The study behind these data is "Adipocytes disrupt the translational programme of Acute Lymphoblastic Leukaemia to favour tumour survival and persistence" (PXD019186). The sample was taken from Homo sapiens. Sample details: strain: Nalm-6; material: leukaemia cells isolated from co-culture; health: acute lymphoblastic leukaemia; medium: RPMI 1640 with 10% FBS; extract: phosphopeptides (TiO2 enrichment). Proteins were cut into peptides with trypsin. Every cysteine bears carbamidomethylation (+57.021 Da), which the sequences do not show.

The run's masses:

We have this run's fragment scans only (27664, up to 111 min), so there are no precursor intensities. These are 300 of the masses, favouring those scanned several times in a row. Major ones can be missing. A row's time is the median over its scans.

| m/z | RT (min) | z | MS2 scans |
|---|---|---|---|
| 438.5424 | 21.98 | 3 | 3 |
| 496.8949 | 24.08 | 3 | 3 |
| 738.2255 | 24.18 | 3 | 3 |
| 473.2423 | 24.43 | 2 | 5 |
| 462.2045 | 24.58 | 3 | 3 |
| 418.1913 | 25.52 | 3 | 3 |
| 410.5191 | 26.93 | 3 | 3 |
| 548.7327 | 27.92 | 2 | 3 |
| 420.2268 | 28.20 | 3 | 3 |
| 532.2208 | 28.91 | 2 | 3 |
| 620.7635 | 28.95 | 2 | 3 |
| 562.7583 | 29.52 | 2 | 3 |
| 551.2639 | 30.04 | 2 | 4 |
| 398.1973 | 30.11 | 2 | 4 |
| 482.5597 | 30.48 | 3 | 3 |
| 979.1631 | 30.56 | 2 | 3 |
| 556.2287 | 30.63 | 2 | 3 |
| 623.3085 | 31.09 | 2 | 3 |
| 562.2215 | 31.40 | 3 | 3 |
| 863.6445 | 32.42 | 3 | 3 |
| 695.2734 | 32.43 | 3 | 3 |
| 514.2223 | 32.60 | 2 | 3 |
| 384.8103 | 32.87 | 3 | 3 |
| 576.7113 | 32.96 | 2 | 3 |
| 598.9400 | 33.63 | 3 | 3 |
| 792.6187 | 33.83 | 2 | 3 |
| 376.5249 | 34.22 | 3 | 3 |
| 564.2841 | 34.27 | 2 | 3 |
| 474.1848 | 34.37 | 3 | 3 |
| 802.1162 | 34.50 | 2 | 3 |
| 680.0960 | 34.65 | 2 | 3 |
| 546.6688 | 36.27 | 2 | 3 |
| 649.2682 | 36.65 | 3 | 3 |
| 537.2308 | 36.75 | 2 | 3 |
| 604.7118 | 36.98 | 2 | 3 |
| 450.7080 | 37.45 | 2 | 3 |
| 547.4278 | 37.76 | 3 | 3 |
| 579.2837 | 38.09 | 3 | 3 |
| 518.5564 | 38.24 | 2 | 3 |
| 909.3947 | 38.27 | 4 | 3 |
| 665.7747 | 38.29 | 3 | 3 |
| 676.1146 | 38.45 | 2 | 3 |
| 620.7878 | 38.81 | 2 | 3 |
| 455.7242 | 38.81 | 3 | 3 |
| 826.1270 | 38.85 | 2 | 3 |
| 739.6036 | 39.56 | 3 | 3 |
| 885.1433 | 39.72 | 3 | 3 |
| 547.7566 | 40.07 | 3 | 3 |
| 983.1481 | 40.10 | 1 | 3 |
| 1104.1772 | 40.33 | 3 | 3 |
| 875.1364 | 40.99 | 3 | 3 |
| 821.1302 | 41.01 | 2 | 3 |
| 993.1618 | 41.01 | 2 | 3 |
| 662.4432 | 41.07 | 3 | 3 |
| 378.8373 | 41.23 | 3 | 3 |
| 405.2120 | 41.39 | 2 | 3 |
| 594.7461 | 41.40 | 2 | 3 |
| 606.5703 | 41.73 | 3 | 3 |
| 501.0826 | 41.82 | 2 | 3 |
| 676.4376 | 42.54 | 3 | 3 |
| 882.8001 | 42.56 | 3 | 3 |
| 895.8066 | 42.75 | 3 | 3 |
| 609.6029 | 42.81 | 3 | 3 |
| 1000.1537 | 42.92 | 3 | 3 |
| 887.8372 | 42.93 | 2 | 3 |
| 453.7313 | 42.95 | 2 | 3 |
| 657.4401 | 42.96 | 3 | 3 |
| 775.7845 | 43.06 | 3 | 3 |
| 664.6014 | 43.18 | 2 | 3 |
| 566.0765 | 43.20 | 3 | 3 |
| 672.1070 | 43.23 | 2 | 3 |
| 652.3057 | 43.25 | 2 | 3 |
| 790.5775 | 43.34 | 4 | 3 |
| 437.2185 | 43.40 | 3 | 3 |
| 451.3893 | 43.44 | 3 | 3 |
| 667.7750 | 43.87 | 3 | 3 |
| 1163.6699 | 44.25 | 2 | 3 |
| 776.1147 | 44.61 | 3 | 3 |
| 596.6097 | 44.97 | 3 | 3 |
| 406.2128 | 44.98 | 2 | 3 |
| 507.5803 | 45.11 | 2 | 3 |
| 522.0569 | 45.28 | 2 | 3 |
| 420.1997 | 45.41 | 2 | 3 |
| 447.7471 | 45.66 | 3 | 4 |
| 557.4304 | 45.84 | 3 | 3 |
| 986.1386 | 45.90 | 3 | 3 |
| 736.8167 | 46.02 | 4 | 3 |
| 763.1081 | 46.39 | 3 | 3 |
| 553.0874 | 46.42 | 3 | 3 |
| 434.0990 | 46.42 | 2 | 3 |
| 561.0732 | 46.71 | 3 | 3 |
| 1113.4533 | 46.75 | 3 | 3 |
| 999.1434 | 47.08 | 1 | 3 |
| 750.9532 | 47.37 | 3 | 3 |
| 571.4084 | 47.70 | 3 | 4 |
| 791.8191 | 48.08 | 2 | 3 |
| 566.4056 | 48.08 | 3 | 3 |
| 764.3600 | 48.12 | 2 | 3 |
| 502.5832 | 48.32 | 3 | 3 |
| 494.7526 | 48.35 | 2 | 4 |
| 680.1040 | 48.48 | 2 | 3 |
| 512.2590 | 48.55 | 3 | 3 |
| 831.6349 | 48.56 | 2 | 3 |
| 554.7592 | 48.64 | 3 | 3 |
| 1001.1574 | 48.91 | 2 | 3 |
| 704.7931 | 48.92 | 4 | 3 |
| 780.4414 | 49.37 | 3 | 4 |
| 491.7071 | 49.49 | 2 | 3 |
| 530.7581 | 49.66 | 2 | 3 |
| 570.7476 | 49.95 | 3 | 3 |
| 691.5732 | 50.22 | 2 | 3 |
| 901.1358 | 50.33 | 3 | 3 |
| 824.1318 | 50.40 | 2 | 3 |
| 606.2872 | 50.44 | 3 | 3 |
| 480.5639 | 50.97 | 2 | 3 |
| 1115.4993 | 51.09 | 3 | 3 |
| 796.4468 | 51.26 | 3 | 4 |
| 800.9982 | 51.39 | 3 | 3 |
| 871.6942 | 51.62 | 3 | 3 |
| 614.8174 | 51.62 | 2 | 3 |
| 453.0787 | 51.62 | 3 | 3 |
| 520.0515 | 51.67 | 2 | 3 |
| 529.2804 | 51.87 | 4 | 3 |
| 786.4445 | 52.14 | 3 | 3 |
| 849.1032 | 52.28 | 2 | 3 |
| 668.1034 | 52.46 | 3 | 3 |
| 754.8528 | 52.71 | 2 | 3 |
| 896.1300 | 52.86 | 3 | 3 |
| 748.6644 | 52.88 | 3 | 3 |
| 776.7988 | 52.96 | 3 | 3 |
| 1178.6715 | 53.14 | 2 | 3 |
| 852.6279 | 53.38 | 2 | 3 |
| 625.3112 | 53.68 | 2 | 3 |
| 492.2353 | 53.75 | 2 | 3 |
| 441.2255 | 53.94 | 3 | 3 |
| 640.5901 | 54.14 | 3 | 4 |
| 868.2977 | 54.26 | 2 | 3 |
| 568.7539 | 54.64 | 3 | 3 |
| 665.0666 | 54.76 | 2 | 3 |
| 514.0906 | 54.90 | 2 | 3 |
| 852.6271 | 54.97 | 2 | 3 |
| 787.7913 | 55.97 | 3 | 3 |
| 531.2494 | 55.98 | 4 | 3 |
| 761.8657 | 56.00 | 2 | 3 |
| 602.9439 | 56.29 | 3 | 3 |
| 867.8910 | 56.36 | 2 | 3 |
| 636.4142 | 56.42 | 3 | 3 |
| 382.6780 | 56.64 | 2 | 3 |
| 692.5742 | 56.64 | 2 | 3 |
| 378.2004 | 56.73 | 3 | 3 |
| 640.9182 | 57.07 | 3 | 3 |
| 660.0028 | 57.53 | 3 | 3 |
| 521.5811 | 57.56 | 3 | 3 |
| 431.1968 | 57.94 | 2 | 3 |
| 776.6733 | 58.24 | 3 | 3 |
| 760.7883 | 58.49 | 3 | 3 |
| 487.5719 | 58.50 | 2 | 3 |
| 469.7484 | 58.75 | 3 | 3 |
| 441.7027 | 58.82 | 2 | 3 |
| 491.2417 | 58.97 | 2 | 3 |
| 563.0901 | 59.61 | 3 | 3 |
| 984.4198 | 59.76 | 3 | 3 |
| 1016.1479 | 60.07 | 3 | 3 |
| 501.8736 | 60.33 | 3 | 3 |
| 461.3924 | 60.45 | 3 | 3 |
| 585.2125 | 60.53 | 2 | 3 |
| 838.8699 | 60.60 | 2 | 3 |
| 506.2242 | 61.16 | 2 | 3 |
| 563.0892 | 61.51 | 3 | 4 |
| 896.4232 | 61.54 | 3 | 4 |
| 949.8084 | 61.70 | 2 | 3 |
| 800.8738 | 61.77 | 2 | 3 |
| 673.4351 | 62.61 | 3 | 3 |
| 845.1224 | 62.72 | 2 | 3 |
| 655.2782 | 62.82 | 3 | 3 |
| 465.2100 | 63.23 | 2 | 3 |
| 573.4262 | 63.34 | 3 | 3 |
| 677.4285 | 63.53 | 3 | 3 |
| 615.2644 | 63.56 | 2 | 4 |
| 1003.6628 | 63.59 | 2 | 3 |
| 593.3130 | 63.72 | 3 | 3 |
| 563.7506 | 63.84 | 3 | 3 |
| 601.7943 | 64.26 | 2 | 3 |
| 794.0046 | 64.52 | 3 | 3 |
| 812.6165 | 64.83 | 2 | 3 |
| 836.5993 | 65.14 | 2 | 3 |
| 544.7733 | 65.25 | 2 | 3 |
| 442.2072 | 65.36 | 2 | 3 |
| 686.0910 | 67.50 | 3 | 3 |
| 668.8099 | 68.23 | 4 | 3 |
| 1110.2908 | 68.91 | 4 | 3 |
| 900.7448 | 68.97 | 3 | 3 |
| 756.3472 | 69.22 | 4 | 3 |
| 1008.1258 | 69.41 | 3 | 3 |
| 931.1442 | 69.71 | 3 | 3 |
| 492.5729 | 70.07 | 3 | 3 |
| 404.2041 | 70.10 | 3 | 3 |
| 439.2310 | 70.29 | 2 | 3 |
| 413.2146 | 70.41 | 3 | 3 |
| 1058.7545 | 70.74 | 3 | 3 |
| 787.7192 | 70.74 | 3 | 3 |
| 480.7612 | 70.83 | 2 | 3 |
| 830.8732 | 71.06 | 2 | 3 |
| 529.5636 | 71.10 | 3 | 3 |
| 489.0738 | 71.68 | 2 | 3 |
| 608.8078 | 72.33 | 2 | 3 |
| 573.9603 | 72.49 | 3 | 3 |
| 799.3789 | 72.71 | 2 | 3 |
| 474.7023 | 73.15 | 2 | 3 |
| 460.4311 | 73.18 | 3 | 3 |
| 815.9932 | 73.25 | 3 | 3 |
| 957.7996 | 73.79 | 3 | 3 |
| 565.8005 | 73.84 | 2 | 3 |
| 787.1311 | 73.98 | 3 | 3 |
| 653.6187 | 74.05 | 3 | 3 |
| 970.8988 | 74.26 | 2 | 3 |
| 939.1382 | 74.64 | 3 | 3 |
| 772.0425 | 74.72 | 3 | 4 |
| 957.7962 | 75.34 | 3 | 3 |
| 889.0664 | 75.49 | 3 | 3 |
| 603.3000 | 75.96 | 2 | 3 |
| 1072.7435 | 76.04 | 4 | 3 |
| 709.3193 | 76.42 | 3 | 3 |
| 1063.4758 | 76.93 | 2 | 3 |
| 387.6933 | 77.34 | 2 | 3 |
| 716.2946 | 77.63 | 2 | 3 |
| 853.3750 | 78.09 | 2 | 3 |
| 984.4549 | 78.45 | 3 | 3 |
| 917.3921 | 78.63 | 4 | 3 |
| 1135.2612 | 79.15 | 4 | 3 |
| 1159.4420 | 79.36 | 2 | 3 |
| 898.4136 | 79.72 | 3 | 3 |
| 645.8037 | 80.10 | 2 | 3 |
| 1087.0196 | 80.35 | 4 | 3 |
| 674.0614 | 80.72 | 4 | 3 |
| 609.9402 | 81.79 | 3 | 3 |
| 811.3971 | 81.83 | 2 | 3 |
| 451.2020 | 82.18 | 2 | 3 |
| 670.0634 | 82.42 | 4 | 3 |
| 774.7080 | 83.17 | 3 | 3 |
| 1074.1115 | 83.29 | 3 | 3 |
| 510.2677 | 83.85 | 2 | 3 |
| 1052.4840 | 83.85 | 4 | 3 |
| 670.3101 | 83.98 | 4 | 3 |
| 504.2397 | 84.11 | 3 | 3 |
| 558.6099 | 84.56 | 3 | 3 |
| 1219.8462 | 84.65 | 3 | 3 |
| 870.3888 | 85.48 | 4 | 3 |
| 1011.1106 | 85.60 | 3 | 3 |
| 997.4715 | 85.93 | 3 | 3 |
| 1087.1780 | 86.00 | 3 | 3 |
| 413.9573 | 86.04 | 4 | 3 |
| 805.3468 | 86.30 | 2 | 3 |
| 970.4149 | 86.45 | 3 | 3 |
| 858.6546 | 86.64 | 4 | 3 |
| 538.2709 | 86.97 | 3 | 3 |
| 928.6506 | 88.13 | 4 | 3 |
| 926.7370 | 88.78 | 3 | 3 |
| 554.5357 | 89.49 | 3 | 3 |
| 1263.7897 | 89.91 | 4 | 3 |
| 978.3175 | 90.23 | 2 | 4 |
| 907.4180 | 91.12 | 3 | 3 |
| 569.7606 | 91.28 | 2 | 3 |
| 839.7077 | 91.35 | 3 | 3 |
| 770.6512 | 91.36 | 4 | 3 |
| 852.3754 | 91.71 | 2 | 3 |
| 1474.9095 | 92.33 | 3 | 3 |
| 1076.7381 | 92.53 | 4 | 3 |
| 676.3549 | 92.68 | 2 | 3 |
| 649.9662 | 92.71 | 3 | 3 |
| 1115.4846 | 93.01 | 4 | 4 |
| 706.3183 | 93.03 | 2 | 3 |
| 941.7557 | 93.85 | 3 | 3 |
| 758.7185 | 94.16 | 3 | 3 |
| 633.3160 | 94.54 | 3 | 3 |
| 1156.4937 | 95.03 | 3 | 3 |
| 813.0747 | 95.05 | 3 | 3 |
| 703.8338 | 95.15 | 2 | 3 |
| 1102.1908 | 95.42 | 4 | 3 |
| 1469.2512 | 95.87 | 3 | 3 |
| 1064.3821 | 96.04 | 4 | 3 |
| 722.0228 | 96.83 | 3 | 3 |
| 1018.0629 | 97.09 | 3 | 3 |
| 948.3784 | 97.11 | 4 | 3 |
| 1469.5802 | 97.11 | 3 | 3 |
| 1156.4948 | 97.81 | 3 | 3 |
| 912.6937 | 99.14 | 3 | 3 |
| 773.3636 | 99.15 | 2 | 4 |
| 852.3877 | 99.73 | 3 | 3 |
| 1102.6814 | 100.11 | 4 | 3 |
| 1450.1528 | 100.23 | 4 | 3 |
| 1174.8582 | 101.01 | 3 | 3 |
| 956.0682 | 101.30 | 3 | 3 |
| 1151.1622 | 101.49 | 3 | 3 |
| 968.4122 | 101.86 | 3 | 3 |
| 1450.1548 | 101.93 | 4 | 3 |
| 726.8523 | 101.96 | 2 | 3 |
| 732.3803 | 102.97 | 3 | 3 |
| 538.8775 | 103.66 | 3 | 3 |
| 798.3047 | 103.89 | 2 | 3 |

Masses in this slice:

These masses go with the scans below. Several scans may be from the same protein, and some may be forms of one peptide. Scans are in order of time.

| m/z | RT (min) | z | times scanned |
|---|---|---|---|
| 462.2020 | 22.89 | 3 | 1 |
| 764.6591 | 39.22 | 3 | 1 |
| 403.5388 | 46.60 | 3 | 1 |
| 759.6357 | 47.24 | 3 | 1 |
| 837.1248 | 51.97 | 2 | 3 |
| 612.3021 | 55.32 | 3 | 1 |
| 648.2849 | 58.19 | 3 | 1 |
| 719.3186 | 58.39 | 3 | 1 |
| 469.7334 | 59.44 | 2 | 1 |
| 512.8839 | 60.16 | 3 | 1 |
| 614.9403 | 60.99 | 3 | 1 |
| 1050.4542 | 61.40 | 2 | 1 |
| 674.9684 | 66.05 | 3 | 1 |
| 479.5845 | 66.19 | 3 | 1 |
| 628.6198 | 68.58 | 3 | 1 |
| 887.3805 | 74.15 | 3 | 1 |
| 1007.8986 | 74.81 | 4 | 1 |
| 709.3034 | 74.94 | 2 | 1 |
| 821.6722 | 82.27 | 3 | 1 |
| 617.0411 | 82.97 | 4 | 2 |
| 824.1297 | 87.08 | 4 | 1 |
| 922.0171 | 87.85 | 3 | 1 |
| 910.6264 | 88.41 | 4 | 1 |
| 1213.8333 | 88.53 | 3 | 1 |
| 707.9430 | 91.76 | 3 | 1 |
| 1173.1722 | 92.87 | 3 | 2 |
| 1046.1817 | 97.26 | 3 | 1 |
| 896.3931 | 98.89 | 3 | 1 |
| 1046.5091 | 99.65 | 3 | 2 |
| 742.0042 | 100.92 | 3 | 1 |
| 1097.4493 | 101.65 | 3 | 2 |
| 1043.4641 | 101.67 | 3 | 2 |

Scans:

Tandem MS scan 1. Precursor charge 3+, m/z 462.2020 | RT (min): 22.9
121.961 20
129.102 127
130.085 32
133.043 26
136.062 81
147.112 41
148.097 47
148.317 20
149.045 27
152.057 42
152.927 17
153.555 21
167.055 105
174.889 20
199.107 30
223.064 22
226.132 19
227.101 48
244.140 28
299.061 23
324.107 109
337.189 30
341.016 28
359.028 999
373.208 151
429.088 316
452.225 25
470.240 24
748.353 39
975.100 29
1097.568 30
Marked peaks:
- y(1) +K, 147.112
- y(3) +PE, 373.208
- y(6) +CSK, 748.353
- b(2) +RS(ph), 324.107
- y(1)-H2O, 129.102
- y(1)-NH3, 130.085
- b(2)-H3PO4, 226.132
- b(4)-H3PO4, 452.225
- Imm-C(cam), 133.043
Best hit: RS(ph)PESCSKPEK - moderate; RSPES(ph)CSKPEK - very low; RSPESCS(ph)KPEK - very low
Source protein: Protein ENL (MLLT1, Q03111)

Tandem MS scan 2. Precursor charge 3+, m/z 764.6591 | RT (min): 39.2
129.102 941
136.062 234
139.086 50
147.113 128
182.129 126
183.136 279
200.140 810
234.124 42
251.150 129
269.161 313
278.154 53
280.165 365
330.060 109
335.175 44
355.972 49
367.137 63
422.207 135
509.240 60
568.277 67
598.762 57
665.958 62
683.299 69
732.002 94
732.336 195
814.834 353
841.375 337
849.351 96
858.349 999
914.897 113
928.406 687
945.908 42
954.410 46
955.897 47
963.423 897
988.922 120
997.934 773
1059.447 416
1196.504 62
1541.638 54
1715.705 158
Marked peaks:
- y(1) +K, 147.113
- y(2) +M, 278.154
- y(3) +G, 335.175
- y(4) +S, 422.207
- y(5) +S, 509.240
- y(7) +SS, 683.299
- y(9) +GT, 841.375
- y(10) +S, 928.406
- y(11) +M, 1059.447
- y(12) +H, 1196.504
- y(12)++, 598.762
- y(17), 1541.638
- y(18)++ +S, 814.834
- y(19) +S, 1715.705
- y(19)++, 858.349
- y(20)++ +I, 914.897
- y(21)++ +P, 963.423
- b(2) +AK, 200.140
- b(3) +S(ph), 367.137
- y(1)-H2O, 129.102
- y(19)-H2O++, 849.351
- y(21)-H2O++, 954.410
- y(22)-H3PO4++, 997.934
- b(2)-H2O, 182.129
- b(3)-H3PO4, 269.161
- b(13)-H3PO4++, 568.277
- prec-H3PO4+++, 732.002
- prec-H3PO4+++ 13C, 732.336
Best hit: AKS(ph)PISSGSGGSHMSGTSSSSGMK - very high
Source protein: Mediator of RNA polymerase II transcription subunit 1 (MED1, Q15648)

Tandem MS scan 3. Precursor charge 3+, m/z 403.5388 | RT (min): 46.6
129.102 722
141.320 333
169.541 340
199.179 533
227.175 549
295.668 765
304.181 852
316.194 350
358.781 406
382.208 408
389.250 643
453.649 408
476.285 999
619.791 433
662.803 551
Marked peaks:
- y(3) +LTR, 389.250
- y(4) +S, 476.285
Best hit: KPSVGS(ph)PSLTR - low; KPS(ph)VGSPSLTR - very low
Source protein: Tubby-related protein 4 (TULP4, Q9NRJ4), if the peptide is right

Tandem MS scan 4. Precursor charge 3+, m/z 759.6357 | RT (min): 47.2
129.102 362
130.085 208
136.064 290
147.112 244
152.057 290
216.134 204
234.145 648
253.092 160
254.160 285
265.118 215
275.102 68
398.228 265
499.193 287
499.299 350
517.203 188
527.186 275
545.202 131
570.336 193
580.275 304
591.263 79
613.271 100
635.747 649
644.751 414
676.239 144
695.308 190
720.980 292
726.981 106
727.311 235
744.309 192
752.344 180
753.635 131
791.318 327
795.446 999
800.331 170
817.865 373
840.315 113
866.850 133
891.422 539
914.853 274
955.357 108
Marked peaks:
- y(1) +K, 147.112
- y(2) +S, 234.145
- y(5) +CSV, 580.275
- y(6) +D, 695.308
- y(8) +PV, 891.422
- y(13)++, 744.309
- y(15)++ +MN, 866.850
- b(4), 545.202
- b(5) +M, 676.239
- y(1)-H2O, 129.102
- y(1)-NH3, 130.085
- y(2)-H2O, 216.134
- y(14)-H3PO4++, 752.344
- y(15)-H3PO4++, 817.865
- b(2)-H2O, 275.102
- b(4)-H2O, 527.186
- b(11)-H3PO4++, 644.751
- b(14)-H3PO4++, 800.331
- b(14)-H2O++, 840.315
- a(2), 265.118
- a(4), 517.203
- prec-H3PO4+++, 726.981
- prec-H2O+++, 753.635
- int. DH, 253.092
- prec-H3PO4+++ 13C, 727.311
Best hit: EYDHMNGSRES(ph)PVDCSVSK - moderate; EYDHMNGS(ph)RESPVDCSVSK - very low
Source protein: Friend leukemia integration 1 transcription factor (FLI1, Q01543)

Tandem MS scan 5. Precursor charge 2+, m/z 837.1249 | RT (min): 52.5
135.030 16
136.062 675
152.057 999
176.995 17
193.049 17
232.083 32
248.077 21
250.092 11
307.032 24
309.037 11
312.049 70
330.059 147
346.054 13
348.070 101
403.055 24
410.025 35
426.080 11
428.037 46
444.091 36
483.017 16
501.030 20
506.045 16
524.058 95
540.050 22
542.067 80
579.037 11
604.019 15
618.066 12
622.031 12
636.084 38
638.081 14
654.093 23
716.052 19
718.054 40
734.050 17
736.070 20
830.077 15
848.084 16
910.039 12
Marked peaks: no ion series assigned
Best hit: not identified

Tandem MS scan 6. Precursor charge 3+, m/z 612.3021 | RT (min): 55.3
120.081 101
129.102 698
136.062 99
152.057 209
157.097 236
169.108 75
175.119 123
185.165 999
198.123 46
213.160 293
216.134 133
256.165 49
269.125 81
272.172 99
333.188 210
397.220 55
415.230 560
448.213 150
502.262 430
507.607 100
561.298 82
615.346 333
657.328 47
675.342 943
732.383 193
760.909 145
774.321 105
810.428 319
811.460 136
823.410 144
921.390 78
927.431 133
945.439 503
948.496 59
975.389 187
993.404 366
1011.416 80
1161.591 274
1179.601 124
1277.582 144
Marked peaks:
- y(4), 415.230
- y(5) +S, 502.262
- y(6) +L, 615.346
- y(8) +PV, 811.460
- y(12), 1277.582
- b(2) +VG, 157.097
- b(3) +V, 256.165
- y(4)-H2O, 397.220
- y(12)-H3PO4, 1179.601
- a(2), 129.102
- int. PGN, 269.125
Best hit: VGVSSKPDSS(ph)PVLSPGNK - moderate; VGVSSKPDS(ph)SPVLSPGNK - very low
Source protein: Misshapen-like kinase 1 (MINK1, Q8N4C8)

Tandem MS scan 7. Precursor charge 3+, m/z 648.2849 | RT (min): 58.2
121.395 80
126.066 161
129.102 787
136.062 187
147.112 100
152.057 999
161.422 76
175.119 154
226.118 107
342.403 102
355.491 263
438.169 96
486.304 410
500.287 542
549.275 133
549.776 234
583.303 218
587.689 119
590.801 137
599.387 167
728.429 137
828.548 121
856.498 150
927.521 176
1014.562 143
Marked peaks:
- y(1) +R, 175.119
- y(4) +PTI, 486.304
- y(5) +L, 599.387
- y(6) +E, 728.429
- y(7) +Q, 856.498
- y(8) +A, 927.521
- y(9) +S, 1014.562
- b(2)-NH3, 226.118
Best hit: KNS(ph)TGS(ph)GHSAQELPTIR - low; KNS(ph)T(ph)GSGHSAQELPTIR - very low; KNST(ph)GS(ph)GHSAQELPTIR - very low
Source protein: Unconventional prefoldin RPB5 interactor 1 (URI1, O94763)

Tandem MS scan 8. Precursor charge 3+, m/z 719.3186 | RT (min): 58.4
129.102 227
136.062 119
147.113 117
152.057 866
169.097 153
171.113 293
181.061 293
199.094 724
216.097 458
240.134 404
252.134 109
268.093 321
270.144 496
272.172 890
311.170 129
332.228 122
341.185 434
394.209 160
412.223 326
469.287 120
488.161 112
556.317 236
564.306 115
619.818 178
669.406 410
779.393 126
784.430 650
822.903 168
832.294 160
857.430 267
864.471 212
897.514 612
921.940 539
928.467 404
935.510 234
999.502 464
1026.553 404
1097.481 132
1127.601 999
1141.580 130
Marked peaks:
- y(1) +K, 147.113
- y(3) +GK, 332.228
- y(4) +H, 469.287
- y(5) +S, 556.317
- y(6) +L, 669.406
- y(7) +D, 784.430
- y(8) +L, 897.514
- y(9) +E, 1026.553
- y(10) +T, 1127.601
- y(10)++, 564.306
- y(14)++, 779.393
- y(15)++ +S, 822.903
- b(2) +SQ, 216.097
- y(1)-H2O, 129.102
- y(17)-H3PO4++, 921.940
- b(8)-H3PO4, 832.294
Best hit: SQS(ph)ESSDEVTELDLSHGKK - high
Source protein: C2 domain-containing protein 5 (C2CD5, Q86YS7)

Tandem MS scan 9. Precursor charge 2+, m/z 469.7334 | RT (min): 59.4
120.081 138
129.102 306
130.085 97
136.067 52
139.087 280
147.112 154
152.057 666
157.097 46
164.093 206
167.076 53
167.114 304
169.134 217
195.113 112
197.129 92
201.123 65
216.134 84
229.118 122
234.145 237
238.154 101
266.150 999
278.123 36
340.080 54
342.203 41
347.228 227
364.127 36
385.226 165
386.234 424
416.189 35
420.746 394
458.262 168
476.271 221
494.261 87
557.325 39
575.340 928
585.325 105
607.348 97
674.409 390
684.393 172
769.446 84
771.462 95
Marked peaks:
- y(1) +K, 147.112
- y(2) +S, 234.145
- y(3) +L, 347.228
- y(4) +E, 476.271
- y(5) +V, 575.340
- y(6) +V, 674.409
- y(7) +P, 771.462
- y(7)++, 386.234
- b(3) +S(ph)PV, 364.127
- y(1)-H2O, 129.102
- y(1)-NH3, 130.085
- y(2)-H2O, 216.134
- y(4)-H2O, 458.262
- y(5)-H2O, 557.325
- b(3)-H3PO4, 266.150
- b(5)-H3PO4, 494.261
- b(6)-H3PO4, 607.348
- prec-H3PO4++, 420.746
- int. PV-CO, 169.134
- int. PV, 197.129
- int. LS, 201.123
- int. VE, 229.118
- int. VEL, 342.203
Best hit: S(ph)PVVELSK - very high
Source protein: Beta-adrenergic receptor kinase 1 (GRK2, P25098)

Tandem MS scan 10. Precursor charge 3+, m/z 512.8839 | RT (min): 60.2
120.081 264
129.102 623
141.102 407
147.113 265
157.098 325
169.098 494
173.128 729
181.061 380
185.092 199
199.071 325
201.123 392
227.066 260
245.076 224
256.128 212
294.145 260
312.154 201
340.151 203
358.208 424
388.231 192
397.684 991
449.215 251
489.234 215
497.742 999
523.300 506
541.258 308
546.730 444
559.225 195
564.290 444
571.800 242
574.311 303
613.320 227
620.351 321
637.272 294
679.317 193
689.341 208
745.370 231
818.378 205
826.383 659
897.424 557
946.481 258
Marked peaks:
- y(1) +K, 147.113
- y(3) +PN, 358.208
- y(9)++, 546.730
- b(2) +ED, 245.076
- y(1)-H2O, 129.102
- y(5)-H3PO4, 564.290
- y(6)-H3PO4, 679.317
- y(7)-H3PO4, 826.383
- y(8)-H3PO4, 897.424
- y(8)-H3PO4++, 449.215
- y(9)-H3PO4++, 497.742
- y(10)-H3PO4++, 541.258
- b(2)-H2O, 227.066
- b(3)-H2O, 340.151
- int. SPA, 256.128
- Imm-F, 120.081
Best hit: EDLSPAFDHS(ph)PNK - very high
Source protein: Tyrosine-protein phosphatase non-receptor type 2 (PTPN2, P17706)

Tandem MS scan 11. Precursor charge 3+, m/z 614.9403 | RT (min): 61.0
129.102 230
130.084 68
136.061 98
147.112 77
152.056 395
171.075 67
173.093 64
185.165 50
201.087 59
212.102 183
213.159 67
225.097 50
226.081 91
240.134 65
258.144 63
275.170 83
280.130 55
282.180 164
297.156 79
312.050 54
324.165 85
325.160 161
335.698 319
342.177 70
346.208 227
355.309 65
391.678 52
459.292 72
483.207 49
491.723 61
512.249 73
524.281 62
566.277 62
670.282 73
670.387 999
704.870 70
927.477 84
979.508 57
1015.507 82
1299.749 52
Marked peaks:
- y(1) +K, 147.112
- y(2) +Q, 275.170
- y(3) +A, 346.208
- y(4) +L, 459.292
- y(6) +PN, 670.387
- y(6)++, 335.698
- b(3) +QNV, 342.177
- y(1)-H2O, 129.102
- y(1)-NH3, 130.084
- y(2)-NH3, 258.144
- y(9)-H3PO4, 927.477
- b(2)-H2O, 225.097
- b(2)-NH3, 226.081
- b(3)-H2O, 324.165
- b(5)-H2O, 512.249
- int. PN, 212.102
- int. PNLAQ, 524.281
Best hit: QNVSTSNSGS(ph)MPNLAQK - low; QNVSTSNS(ph)GSMPNLAQK - very low; QNVS(ph)TSNSGSMPNLAQK - very low; QNVSTS(ph)NSGSMPNLAQK - very low
Source protein: FERM domain-containing protein 4B (FRMD4B, Q9Y2L6), if the peptide is right

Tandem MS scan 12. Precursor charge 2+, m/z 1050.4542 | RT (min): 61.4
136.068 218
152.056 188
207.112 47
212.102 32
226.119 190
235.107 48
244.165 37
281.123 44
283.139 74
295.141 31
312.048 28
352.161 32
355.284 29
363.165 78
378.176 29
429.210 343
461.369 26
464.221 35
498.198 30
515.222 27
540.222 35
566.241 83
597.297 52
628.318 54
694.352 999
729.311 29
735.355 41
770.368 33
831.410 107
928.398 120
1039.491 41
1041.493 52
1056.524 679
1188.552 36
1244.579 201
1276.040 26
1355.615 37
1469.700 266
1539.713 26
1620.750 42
Marked peaks:
- y(4), 429.210
- y(6) +PA, 597.297
- y(7) +P, 694.352
- y(8) +H, 831.410
- y(10) +PQ, 1056.524
- y(12) +GM, 1244.579
- y(14) +PQ, 1469.700
- y(14)++, 735.355
- b(2) +YA, 235.107
- b(3) +Q, 363.165
- b(4) +T, 464.221
- y(10)-NH3, 1039.491
- y(13)-NH3, 1355.615
- a(2), 207.112
- int. PQ, 226.119
- int. PQG, 283.139
- int. PQHPPA, 628.318
Best hit: YAQTS(ph)PQGMPQHPPAPQGQ - high
Source protein: Far upstream element-binding protein 1 (FUBP1, Q96AE4)

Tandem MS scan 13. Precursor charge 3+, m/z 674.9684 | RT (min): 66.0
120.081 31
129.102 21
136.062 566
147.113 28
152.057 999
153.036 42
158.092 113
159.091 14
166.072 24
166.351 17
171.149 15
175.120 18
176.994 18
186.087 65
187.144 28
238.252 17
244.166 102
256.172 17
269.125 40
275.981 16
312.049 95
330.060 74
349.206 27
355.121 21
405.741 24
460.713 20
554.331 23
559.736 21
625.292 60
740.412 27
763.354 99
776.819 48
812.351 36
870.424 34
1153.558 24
Marked peaks:
- y(1) +K, 147.113
- y(2) +P, 244.166
- y(13)++, 776.819
- y(14)++ +A, 812.351
- b(2) +NA, 186.087
- y(1)-H2O, 129.102
- y(11)-H3PO4, 1153.558
- y(14)-H3PO4++, 763.354
- y(16)-H3PO4++, 870.424
- b(3)-H2O, 269.125
- a(2), 158.092
- Imm-W, 159.091
Best hit: NATLAWDSSHSSIQNS(ph)PK - low; NATLAWDSSHSS(ph)IQNSPK - very low; NATLAWDSSHS(ph)SIQNSPK - very low; NATLAWDSS(ph)HSSIQNSPK - very low
Source protein: ATP-binding cassette sub-family C member 5 (ABCC5, O15440)

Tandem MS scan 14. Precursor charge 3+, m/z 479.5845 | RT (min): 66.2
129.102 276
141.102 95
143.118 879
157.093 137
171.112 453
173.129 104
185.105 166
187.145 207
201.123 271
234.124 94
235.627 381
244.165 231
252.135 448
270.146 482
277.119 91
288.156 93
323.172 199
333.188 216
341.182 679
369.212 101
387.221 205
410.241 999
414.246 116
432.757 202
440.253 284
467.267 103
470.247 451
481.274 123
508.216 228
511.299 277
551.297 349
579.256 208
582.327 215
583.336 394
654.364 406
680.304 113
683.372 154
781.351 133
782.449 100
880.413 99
Marked peaks:
- y(2) +PK, 244.165
- y(4) +PS(ph), 508.216
- y(5) +A, 579.256
- y(6) +T, 680.304
- y(7) +T, 781.351
- y(8) +V, 880.413
- b(2) +AV, 171.112
- y(1)-H2O, 129.102
- y(4)-H3PO4, 410.241
- y(5)-H3PO4, 481.274
- y(6)-H3PO4, 582.327
- y(7)-H3PO4, 683.372
- y(8)-H3PO4, 782.449
- b(4)-H2O, 341.182
- b(5)-H2O, 440.253
- a(2), 143.118
- int. TV-CO, 173.129
- int. TV, 201.123
- int. TAP-H2O, 252.135
- int. TAP, 270.146
- int. VST, 288.156
- int. VSTV, 387.221
Best hit: AVSTVVVTTAPS(ph)PK - very high
Source protein: Nuclear factor related to kappa-B-binding protein (NFRKB, Q6P4R8)

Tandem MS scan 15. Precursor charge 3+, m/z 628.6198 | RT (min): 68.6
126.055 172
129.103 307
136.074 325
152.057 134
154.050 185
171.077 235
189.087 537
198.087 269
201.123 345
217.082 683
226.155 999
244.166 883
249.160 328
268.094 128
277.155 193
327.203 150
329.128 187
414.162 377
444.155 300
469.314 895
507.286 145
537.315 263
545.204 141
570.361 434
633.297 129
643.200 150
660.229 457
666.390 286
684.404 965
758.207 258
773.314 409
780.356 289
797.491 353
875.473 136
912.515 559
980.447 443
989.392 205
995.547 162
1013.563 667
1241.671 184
Marked peaks:
- y(2) +PK, 244.166
- y(4) +PK, 469.314
- y(5) +T, 570.361
- y(6) +N, 684.404
- y(7) +I, 797.491
- y(8) +D, 912.515
- y(9) +T, 1013.563
- y(9)++, 507.286
- y(11) +DI, 1241.671
- b(2) +SE, 217.082
- b(6), 758.207
- y(1)-H2O, 129.103
- y(2)-H2O, 226.155
- y(6)-H2O, 666.390
- y(9)-H2O, 995.547
- b(4)-H3PO4, 414.162
- b(5)-H3PO4, 545.204
- b(6)-H3PO4, 660.229
- b(7)-H3PO4, 773.314
- b(9)-H3PO4, 989.392
- a(2), 189.087
- int. TPK, 327.203
Best hit: SES(ph)QMDITDINTPKPK - high; S(ph)ESQMDITDINTPKPK - very low
Source protein: Neprilysin (MME, P08473)

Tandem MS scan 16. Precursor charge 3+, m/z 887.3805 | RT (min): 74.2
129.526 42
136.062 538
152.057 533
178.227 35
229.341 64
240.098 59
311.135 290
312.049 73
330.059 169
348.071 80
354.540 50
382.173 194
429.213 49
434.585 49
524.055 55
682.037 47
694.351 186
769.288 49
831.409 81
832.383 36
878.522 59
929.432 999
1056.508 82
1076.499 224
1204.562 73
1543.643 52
Marked peaks:
- y(4), 429.213
- y(7) +PPA, 694.351
- y(8) +H, 831.409
- b(2) +(pyro)-QQ, 240.098
- b(3) +A, 311.135
- b(4) +A, 382.173
Best hit: (pyro)-QQAAYYAQTS(ph)PQGM(ox)PQHPPAPQGQ - low; (pyro)-QQAAYY(ph)AQTSPQGM(ox)PQHPPAPQGQ - very low; (pyro)-QQAAY(ph)YAQTSPQGM(ox)PQHPPAPQGQ - very low; (pyro)-QQAAYYAQT(ph)SPQGM(ox)PQHPPAPQGQ - very low
Source protein: Far upstream element-binding protein 1 (FUBP1, Q96AE4)

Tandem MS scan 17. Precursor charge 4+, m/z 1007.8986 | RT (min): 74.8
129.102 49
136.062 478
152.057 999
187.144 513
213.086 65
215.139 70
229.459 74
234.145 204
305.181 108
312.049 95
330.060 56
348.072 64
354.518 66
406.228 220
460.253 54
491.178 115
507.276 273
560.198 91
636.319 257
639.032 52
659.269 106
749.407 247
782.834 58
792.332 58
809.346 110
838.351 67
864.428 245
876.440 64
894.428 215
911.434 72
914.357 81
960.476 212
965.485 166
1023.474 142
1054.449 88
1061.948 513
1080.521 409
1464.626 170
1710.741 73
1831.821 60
Marked peaks:
- y(2) +SK, 234.145
- y(3) +A, 305.181
- y(4) +T, 406.228
- y(5) +T, 507.276
- y(6) +E, 636.319
- y(7) +L, 749.407
- y(8) +D, 864.428
- y(9) +T, 965.485
- y(10) +D, 1080.521
- b(2) +TI, 215.139
- b(8), 894.428
- b(9) +E, 1023.474
- y(1)-H2O, 129.102
- y(14)-H3PO4, 1464.626
- b(8)-H2O, 876.440
- b(14)-H3PO4++, 782.834
- a(2), 187.144
- int. PD, 213.086
- int. PDYD, 491.178
Best hit: TINNQHSVES(ph)QDNDQPDYDSVAS(ph)DEDTDLETTASK - low; TINNQHSVESQDNDQPDYDS(ph)VAS(ph)DEDTDLETTASK - very low; TINNQHSVESQDNDQPDY(ph)DSVAS(ph)DEDTDLETTASK - very low; TINNQHSVES(ph)QDNDQPDYDS(ph)VASDEDTDLETTASK - very low
Source protein: ARF GTPase-activating protein GIT2 (GIT2, Q14161), if the peptide is right

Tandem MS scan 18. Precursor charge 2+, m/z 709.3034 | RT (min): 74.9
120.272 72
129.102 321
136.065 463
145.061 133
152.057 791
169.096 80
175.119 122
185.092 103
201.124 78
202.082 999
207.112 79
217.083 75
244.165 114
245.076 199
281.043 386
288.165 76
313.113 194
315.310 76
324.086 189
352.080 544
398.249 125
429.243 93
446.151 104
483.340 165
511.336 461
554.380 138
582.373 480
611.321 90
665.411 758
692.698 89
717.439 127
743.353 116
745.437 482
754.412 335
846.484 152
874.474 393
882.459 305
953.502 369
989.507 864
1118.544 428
Marked peaks:
- b(4), 398.249
- b(5) +I, 511.336
- b(6) +A, 582.373
- b(7) +Y, 745.437
- b(8) +E, 874.474
- b(9) +D, 989.507
- b(10) +E, 1118.544
- y(2)-H3PO4, 145.061
- y(3)-H3PO4, 202.082
- y(5)-H3PO4, 446.151
- a(5), 483.340
- a(6), 554.380
- a(7), 717.439
- a(8), 846.484
- int. ED-CO, 217.083
- int. ED, 245.076
Best hit: RGIAIAYEDEGS(ph)G - very high
Source protein: 2-(3-amino-3-carboxypropyl)histidine synthase subunit 2 (DPH2, Q9BQC3)

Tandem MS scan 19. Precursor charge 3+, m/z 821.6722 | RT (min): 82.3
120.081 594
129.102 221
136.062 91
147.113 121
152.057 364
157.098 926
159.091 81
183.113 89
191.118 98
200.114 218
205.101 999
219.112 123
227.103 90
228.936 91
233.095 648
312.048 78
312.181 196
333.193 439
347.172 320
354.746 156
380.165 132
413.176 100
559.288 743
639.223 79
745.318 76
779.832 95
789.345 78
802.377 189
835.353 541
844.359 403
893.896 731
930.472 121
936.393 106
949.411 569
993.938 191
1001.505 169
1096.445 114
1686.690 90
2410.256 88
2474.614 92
Marked peaks:
- y(1) +K, 147.113
- y(2) +W, 333.193
- y(4) +PE, 559.288
- y(6) +NE, 802.377
- y(7) +K, 930.472
- y(8) +A, 1001.505
- y(12)++, 745.318
- b(2) +TM, 233.095
- b(3) +F, 380.165
- y(1)-H2O, 129.102
- y(13)-H3PO4++, 779.832
- y(14)-H3PO4++, 844.359
- y(15)-H3PO4++, 893.896
- a(2), 205.101
- int. FA-CO, 191.118
- int. FA, 219.112
- int. EP, 227.103
- int. FAQ, 347.172
- Imm-F, 120.081
- Imm-W, 159.091
Best hit: TMFAQVES(ph)DDEEAKNEPEWK - very high
Source protein: WD repeat-containing protein 70 (WDR70, Q9NW82)

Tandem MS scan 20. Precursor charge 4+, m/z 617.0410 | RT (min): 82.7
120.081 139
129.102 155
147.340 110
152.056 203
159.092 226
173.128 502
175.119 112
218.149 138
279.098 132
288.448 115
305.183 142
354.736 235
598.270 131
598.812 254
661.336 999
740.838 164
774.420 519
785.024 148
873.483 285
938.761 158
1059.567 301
Marked peaks:
- y(2) +AK, 218.149
- y(3) +S, 305.183
- y(7), 661.336
- y(8) +L, 774.420
- y(9) +V, 873.483
- y(10) +W, 1059.567
- y(11)++ +H, 598.812
- y(1)-H2O, 129.102
- a(2), 173.128
- Imm-W, 159.092
Best hit: LSSESHHGGS(ph)PIHWVLPAGMSAK - low; LS(ph)SESHHGGSPIHWVLPAGMSAK - very low; LSS(ph)ESHHGGSPIHWVLPAGMSAK - very low; LSSES(ph)HHGGSPIHWVLPAGMSAK - very low
Source protein: YTH domain-containing protein 1 (YTHDC1, Q96MU7)

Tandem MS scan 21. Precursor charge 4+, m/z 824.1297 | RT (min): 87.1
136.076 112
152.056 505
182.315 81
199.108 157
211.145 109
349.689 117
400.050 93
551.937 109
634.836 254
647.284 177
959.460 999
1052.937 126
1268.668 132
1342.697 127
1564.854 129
Marked peaks:
- y(5), 647.284
- y(8) +PSK, 959.460
- y(11) +PLV, 1268.668
- y(11)++, 634.836
- b(2) +TP, 199.108
- int. PL, 211.145
- Imm-Y, 136.076
Best hit: TPSTPQSQHFYQMPT(ph)PDPLVPSKPMEDR isolated at M+2 - very low; TPST(ph)PQSQHFYQMPTPDPLVPSKPMEDR isolated at M+2 - very low; TPSTPQSQHFY(ph)QMPTPDPLVPSKPMEDR isolated at M+2 - very low; TPS(ph)TPQSQHFYQMPTPDPLVPSKPMEDR isolated at M+2 - very low
Source protein: Mediator of RNA polymerase II transcription subunit 13 (MED13, Q9UHV7), if the peptide is right

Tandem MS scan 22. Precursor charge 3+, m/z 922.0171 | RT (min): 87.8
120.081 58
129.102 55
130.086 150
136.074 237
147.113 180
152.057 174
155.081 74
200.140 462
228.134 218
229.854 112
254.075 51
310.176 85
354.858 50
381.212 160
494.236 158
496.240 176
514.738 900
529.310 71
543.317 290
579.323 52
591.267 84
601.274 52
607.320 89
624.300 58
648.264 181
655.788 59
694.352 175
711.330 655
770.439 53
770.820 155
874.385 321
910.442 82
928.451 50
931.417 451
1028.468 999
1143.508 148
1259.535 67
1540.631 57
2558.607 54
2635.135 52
Marked peaks:
- y(1) +K, 147.113
- y(2) +Y, 310.176
- y(3) +A, 381.212
- y(4) +D, 496.240
- y(5) +Q, 624.300
- y(6) +S, 711.330
- y(8) +GY, 931.417
- y(9) +P, 1028.468
- y(9)++, 514.738
- b(2) +NL, 228.134
- b(4) +EH, 494.236
- b(5) +L, 607.320
- b(6) +S, 694.352
- b(8) +SF, 928.451
- y(1)-H2O, 129.102
- y(1)-NH3, 130.086
- b(8)-H2O, 910.442
- a(2), 200.140
- a(5), 579.323
- int. PG, 155.081
- int. PGYSQD, 648.264
- Imm-F, 120.081
- Imm-Y, 136.074
Best hit: NLEHLSSFS(ph)S(ph)DEDDPGYSQDAYK - moderate; NLEHLSS(ph)FSS(ph)DEDDPGYSQDAYK - very low; NLEHLSS(ph)FS(ph)SDEDDPGYSQDAYK - very low
Source protein: Glutamine and serine-rich protein 1 (QSER1, Q2KHR3)

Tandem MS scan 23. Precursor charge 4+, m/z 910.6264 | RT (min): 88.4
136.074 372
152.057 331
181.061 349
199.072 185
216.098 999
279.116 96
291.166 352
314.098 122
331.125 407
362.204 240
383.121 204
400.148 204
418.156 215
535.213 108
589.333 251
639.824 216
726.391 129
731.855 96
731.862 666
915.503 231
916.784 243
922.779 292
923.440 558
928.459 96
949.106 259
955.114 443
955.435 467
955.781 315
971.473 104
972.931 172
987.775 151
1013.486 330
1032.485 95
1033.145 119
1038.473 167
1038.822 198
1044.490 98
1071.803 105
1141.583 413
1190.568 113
Marked peaks:
- y(3) +SGK, 291.166
- y(4) +A, 362.204
- y(6) +NL, 589.333
- y(7) +H, 726.391
- y(11), 1141.583
- y(12)++ +H, 639.824
- y(14)++ +PS, 731.862
- y(18)++, 972.931
- b(2) +SQ, 216.098
- b(3) +D, 331.125
- b(4) +S, 418.156
- b(2)-NH3, 199.072
- b(3)-NH3, 314.098
- b(4)-H2O, 400.148
- Imm-Y, 136.074
Best hit: SQDSYPVS(ph)PRPFSS(ph)PSMS(ph)PSHGMNIHNLASGK - low; SQDSYPVS(ph)PRPFSS(ph)PS(ph)MSPSHGMNIHNLASGK - very low; SQDSYPVS(ph)PRPFS(ph)SPSMS(ph)PSHGMNIHNLASGK - very low; SQDSYPVSPRPFS(ph)S(ph)PSMS(ph)PSHGMNIHNLASGK - very low
Source protein: Ran-binding protein 9 (RANBP9, Q96S59), if the peptide is right

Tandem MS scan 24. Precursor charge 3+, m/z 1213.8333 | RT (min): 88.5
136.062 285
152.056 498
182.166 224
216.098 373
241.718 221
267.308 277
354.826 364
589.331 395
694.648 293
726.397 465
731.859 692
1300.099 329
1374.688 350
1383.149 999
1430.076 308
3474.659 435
Marked peaks: no ion series assigned
Best hit: no peptide assigned

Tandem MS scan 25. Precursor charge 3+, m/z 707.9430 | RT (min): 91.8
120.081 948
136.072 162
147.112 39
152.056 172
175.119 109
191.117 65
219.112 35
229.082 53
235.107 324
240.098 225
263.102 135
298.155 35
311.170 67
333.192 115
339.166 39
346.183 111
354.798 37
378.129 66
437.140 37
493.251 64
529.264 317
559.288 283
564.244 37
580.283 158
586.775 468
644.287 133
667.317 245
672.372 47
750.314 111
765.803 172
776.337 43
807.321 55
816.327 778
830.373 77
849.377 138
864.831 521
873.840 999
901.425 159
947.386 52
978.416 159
Marked peaks:
- y(1) +R, 175.119
- y(4) +GGG, 346.183
- y(5) +F, 493.251
- y(6) +S, 580.283
- y(7) +S, 667.317
- y(8) +Y, 830.373
- y(10)++ +RA, 529.264
- y(11)++ +D, 586.775
- y(12)++ +D, 644.287
- y(13)++ +Y(ph), 765.803
- y(14)++ +T, 816.327
- y(15)++ +D, 873.840
- b(2) +(ac)-AD, 229.082
- y(14)-H2O++, 807.321
- y(15)-H2O++, 864.831
- int. AY, 235.107
- int. DF, 263.102
- int. DFD, 378.129
- Imm-F, 120.081
Best hit: (ac)-ADFDTY(ph)DDRAYSSFGGGR - very high
Source protein: Eukaryotic translation initiation factor 4H (EIF4H, Q15056)

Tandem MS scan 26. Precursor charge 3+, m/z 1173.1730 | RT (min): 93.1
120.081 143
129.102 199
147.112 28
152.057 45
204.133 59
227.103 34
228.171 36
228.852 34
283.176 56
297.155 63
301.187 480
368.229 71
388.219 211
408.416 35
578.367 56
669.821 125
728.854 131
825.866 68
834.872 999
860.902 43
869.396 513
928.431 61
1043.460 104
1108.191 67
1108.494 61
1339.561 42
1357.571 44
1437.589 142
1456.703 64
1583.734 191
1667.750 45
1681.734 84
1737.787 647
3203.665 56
Marked peaks:
- y(1) +K, 147.112
- y(2) +G, 204.133
- y(3) +P, 301.187
- y(4) +S, 388.219
- y(8), 928.431
- y(9) +D, 1043.460
- y(13), 1456.703
- y(13)++, 728.854
- b(2) +VK, 228.171
- y(1)-H2O, 129.102
- y(3)-H2O, 283.176
- y(16)-H3PO4, 1737.787
- y(16)-H3PO4++, 869.396
- b(4)-H3PO4, 368.229
- b(6)-H3PO4, 578.367
- b(13)-H3PO4++, 669.821
- Imm-F, 120.081
Best hit: VKAS(ph)PITNDGEDEFVPS(ph)DGLDKDEYTFSPGK - high
Source protein: DNA topoisomerase 2-beta (TOP2B, Q02880)

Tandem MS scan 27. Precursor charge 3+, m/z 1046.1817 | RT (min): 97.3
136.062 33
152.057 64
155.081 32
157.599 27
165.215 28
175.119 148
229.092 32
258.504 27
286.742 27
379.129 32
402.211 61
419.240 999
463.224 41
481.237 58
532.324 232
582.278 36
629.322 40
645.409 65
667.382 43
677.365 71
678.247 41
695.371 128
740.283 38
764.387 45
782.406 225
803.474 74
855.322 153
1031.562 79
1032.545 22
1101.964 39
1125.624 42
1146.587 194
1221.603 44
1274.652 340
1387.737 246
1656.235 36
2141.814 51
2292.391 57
Marked peaks:
- y(1) +R, 175.119
- y(3) +PF, 419.240
- y(4) +I, 532.324
- y(5) +I, 645.409
- y(7) +GT, 803.474
- y(9) +NN, 1031.562
- y(10) +D, 1146.587
- y(11) +Q, 1274.652
- y(12) +I, 1387.737
- y(22)++, 1221.603
- b(2) +PG, 155.081
- b(5) +PTQ, 481.237
- b(6) +T, 582.278
- b(7) +L, 695.371
- b(8) +S, 782.406
- y(3)-NH3, 402.211
- y(11)-NH3++, 629.322
- b(5)-H2O, 463.224
- b(7)-H2O, 677.365
- b(8)-H2O, 764.387
- int. NN, 229.092
Best hit: PGPTQTLSPNGENNNDIIQDNNGTIIPFR - very high
Source protein: Microtubule-associated protein RP/EB family member 2 (MAPRE2, Q15555)

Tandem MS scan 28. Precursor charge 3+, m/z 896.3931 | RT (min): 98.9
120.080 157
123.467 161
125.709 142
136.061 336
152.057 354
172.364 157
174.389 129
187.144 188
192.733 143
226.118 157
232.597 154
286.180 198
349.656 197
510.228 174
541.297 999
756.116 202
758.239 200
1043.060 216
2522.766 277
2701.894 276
Marked peaks: no ion series assigned
Best hit: not identified

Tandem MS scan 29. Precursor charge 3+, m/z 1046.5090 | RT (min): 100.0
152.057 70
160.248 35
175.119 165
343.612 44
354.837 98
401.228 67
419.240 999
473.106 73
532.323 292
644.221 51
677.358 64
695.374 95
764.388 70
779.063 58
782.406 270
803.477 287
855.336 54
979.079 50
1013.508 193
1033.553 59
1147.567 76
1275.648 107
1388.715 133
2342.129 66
Compared with scan 27, this peptide measures about 0.98 Da heavier. Recurring here: that scan's b(7), b(8), y(1), y(3), y(4) and y(7). Moved by the same mass: that scan's y(10) to 1147.567, y(11) to 1275.648, y(12) to 1388.715.
Marked peaks:
- y(1) +R, 175.119
- y(3) +PF, 419.240
- y(4) +I, 532.323
- y(7) +GTI, 803.477
- y(10) +DNN(deam), 1147.567
- y(11) +Q, 1275.648
- y(12) +I, 1388.715
- b(7), 695.374
- b(8) +S, 782.406
- y(3)-H2O, 401.228
- b(7)-H2O, 677.358
- b(8)-H2O, 764.388
Best hit: PGPTQTLSPNGENNNDIIQDNN(deam)GTIIPFR - high
Source protein: Microtubule-associated protein RP/EB family member 2 (MAPRE2, Q15555)

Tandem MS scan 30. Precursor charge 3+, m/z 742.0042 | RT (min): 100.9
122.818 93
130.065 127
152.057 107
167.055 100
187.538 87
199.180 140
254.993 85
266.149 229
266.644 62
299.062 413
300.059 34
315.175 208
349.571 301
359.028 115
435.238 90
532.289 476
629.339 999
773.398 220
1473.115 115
Marked peaks:
- y(3) +PYR, 435.238
- y(4) +P, 532.289
- y(4)++, 266.644
- y(5) +P, 629.339
- y(5)++, 315.175
- y(7) +GS, 773.398
- a(2), 199.180
Best hit: LLPSVWSES(ph)EDGAGSPPPYR - very low; LLPS(ph)VWSESEDGAGSPPPYR - very low; LLPSVWS(ph)ESEDGAGSPPPYR - very low
Source protein: Methyl-CpG-binding domain protein 1 (MBD1, Q9UIS9), if the peptide is right

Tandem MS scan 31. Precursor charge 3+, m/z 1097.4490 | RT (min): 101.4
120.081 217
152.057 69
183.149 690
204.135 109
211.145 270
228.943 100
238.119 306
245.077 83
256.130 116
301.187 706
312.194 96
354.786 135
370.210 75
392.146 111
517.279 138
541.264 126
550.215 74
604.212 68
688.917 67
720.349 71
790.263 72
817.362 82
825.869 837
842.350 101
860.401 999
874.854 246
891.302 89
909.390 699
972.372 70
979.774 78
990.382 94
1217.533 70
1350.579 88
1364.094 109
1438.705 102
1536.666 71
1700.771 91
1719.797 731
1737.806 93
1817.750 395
Marked peaks:
- y(2) +GK, 204.135
- y(3) +P, 301.187
- y(13), 1536.666
- b(3) +ASP, 256.130
- y(4)-H3PO4, 370.210
- y(5)-H3PO4, 517.279
- y(8)-H2O, 990.382
- y(13)-H3PO4, 1438.705
- y(16)-H3PO4, 1817.750
- y(16)-H3PO4++, 909.390
- b(3)-H2O, 238.119
- int. PIT, 312.194
- int. DEF, 392.146
- int. PITND, 541.264
- Imm-F, 120.081
Best hit: ASPITNDGEDEFVPS(ph)DGLDKDEYTFS(ph)PGK - moderate; ASPITNDGEDEFVPSDGLDKDEYT(ph)FS(ph)PGK - very low; ASPITNDGEDEFVPSDGLDKDEY(ph)TFS(ph)PGK - very low
Source protein: DNA topoisomerase 2-beta (TOP2B, Q02880)

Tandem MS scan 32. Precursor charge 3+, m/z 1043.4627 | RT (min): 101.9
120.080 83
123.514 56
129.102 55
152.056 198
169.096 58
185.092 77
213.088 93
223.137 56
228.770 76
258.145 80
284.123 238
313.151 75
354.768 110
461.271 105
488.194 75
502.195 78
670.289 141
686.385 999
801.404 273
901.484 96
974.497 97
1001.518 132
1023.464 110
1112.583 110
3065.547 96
Marked peaks:
- y(4), 461.271
- y(6) +PQ, 686.385
- y(7) +D, 801.404
- y(9) +TV, 1001.518
- y(18)++, 1023.464
- b(2) +DP, 213.088
- b(3) +A, 284.123
- b(5) +MS, 502.195
- y(1)-H2O, 129.102
- y(2)-NH3, 258.145
- y(18)-H3PO4++, 974.497
- b(7)-H2O, 670.289
- a(2), 185.092
- int. PA, 169.096
- int. PQS, 313.151
Best hit: DPAMSSVTLT(ph)PPTS(ph)PEEVQTVDPQSVQK - low; DPAMSS(ph)VTLTPPTS(ph)PEEVQTVDPQSVQK - very low; DPAMSSVT(ph)LTPPTS(ph)PEEVQTVDPQSVQK - very low; DPAMSSVTLT(ph)PPT(ph)SPEEVQTVDPQSVQK - very low
Source protein: Mediator of RNA polymerase II transcription subunit 13 (MED13, Q9UHV7), if the peptide is right

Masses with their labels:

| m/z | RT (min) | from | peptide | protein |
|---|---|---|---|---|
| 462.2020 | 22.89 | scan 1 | RS(ph)PESCSKPEK (site uncertain) | MLLT1 |
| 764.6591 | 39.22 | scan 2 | AKS(ph)PISSGSGGSHMSGTSSSSGMK | MED1 |
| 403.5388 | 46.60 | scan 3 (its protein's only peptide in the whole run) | KPSVGS(ph)PSLTR (only a guess) | TULP4, if the peptide is right (rests on one peptide) |
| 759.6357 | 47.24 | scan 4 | EYDHMNGSRES(ph)PVDCSVSK (site uncertain) | FLI1 |
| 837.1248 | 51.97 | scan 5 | unassigned | - |
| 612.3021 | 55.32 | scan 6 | VGVSSKPDSS(ph)PVLSPGNK (site uncertain) | MINK1 |
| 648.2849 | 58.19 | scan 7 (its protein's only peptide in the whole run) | KNS(ph)TGS(ph)GHSAQELPTIR (site uncertain) | URI1 (rests on one peptide) |
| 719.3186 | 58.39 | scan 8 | SQS(ph)ESSDEVTELDLSHGKK | C2CD5 |
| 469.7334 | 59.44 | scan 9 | S(ph)PVVELSK | GRK2 |
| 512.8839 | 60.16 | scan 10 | EDLSPAFDHS(ph)PNK | PTPN2 |
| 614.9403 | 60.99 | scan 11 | QNVSTSNSGS(ph)MPNLAQK (only a guess) | FRMD4B, if the peptide is right |
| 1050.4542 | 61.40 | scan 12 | YAQTS(ph)PQGMPQHPPAPQGQ | FUBP1 |
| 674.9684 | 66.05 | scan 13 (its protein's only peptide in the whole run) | NATLAWDSSHSSIQNS(ph)PK (site uncertain) | ABCC5 (rests on one peptide) |
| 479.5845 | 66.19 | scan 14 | AVSTVVVTTAPS(ph)PK | NFRKB |
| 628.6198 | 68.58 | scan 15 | SES(ph)QMDITDINTPKPK (site uncertain) | MME |
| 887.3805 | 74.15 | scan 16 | (pyro)-QQAAYYAQTS(ph)PQGM(ox)PQHPPAPQGQ (site uncertain) | FUBP1 |
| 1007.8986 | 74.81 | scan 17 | TINNQHSVES(ph)QDNDQPDYDSVAS(ph)DEDTDLETTASK (only a guess) | GIT2, if the peptide is right |
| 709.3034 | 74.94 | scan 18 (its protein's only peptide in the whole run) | RGIAIAYEDEGS(ph)G | DPH2 (rests on one peptide) |
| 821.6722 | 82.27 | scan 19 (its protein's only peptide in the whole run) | TMFAQVES(ph)DDEEAKNEPEWK | WDR70 (rests on one peptide) |
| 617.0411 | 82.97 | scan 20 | LSSESHHGGS(ph)PIHWVLPAGMSAK (site uncertain) | YTHDC1 |
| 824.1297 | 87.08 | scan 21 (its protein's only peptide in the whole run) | TPSTPQSQHFYQMPT(ph)PDPLVPSKPMEDR isolated at M+2 (only a guess) | MED13, if the peptide is right (rests on one peptide) |
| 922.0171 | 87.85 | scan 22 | NLEHLSSFS(ph)S(ph)DEDDPGYSQDAYK (site uncertain) | QSER1 |
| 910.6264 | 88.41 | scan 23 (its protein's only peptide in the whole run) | SQDSYPVS(ph)PRPFSS(ph)PSMS(ph)PSHGMNIHNLASGK (only a guess) | RANBP9, if the peptide is right (rests on one peptide) |
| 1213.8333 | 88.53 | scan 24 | unassigned | - |
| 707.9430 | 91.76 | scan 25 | (ac)-ADFDTY(ph)DDRAYSSFGGGR | EIF4H |
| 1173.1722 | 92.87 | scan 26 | VKAS(ph)PITNDGEDEFVPS(ph)DGLDKDEYTFSPGK | TOP2B |
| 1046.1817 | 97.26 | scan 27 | PGPTQTLSPNGENNNDIIQDNNGTIIPFR | MAPRE2 |
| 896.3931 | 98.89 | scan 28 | unassigned | - |
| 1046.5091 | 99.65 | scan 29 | PGPTQTLSPNGENNNDIIQDNN(deam)GTIIPFR | MAPRE2 |
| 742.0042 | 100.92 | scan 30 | LLPSVWSES(ph)EDGAGSPPPYR (only a guess) | MBD1, if the peptide is right |
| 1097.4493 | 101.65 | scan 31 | ASPITNDGEDEFVPS(ph)DGLDKDEYTFS(ph)PGK (site uncertain) | TOP2B |
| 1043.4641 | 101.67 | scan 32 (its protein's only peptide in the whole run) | DPAMSSVTLT(ph)PPTS(ph)PEEVQTVDPQSVQK (only a guess) | MED13, if the peptide is right (rests on one peptide) |

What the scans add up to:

- Scans 12 and 16: 2 peptides of Far upstream element-binding protein 1 (FUBP1, Q96AE4). These scans cover residues 621-644 of its 644 residues.
- Scans 26 and 31: 2 peptides of DNA topoisomerase 2-beta (TOP2B, Q02880). These scans cover residues 1397-1427 of its 1626 residues.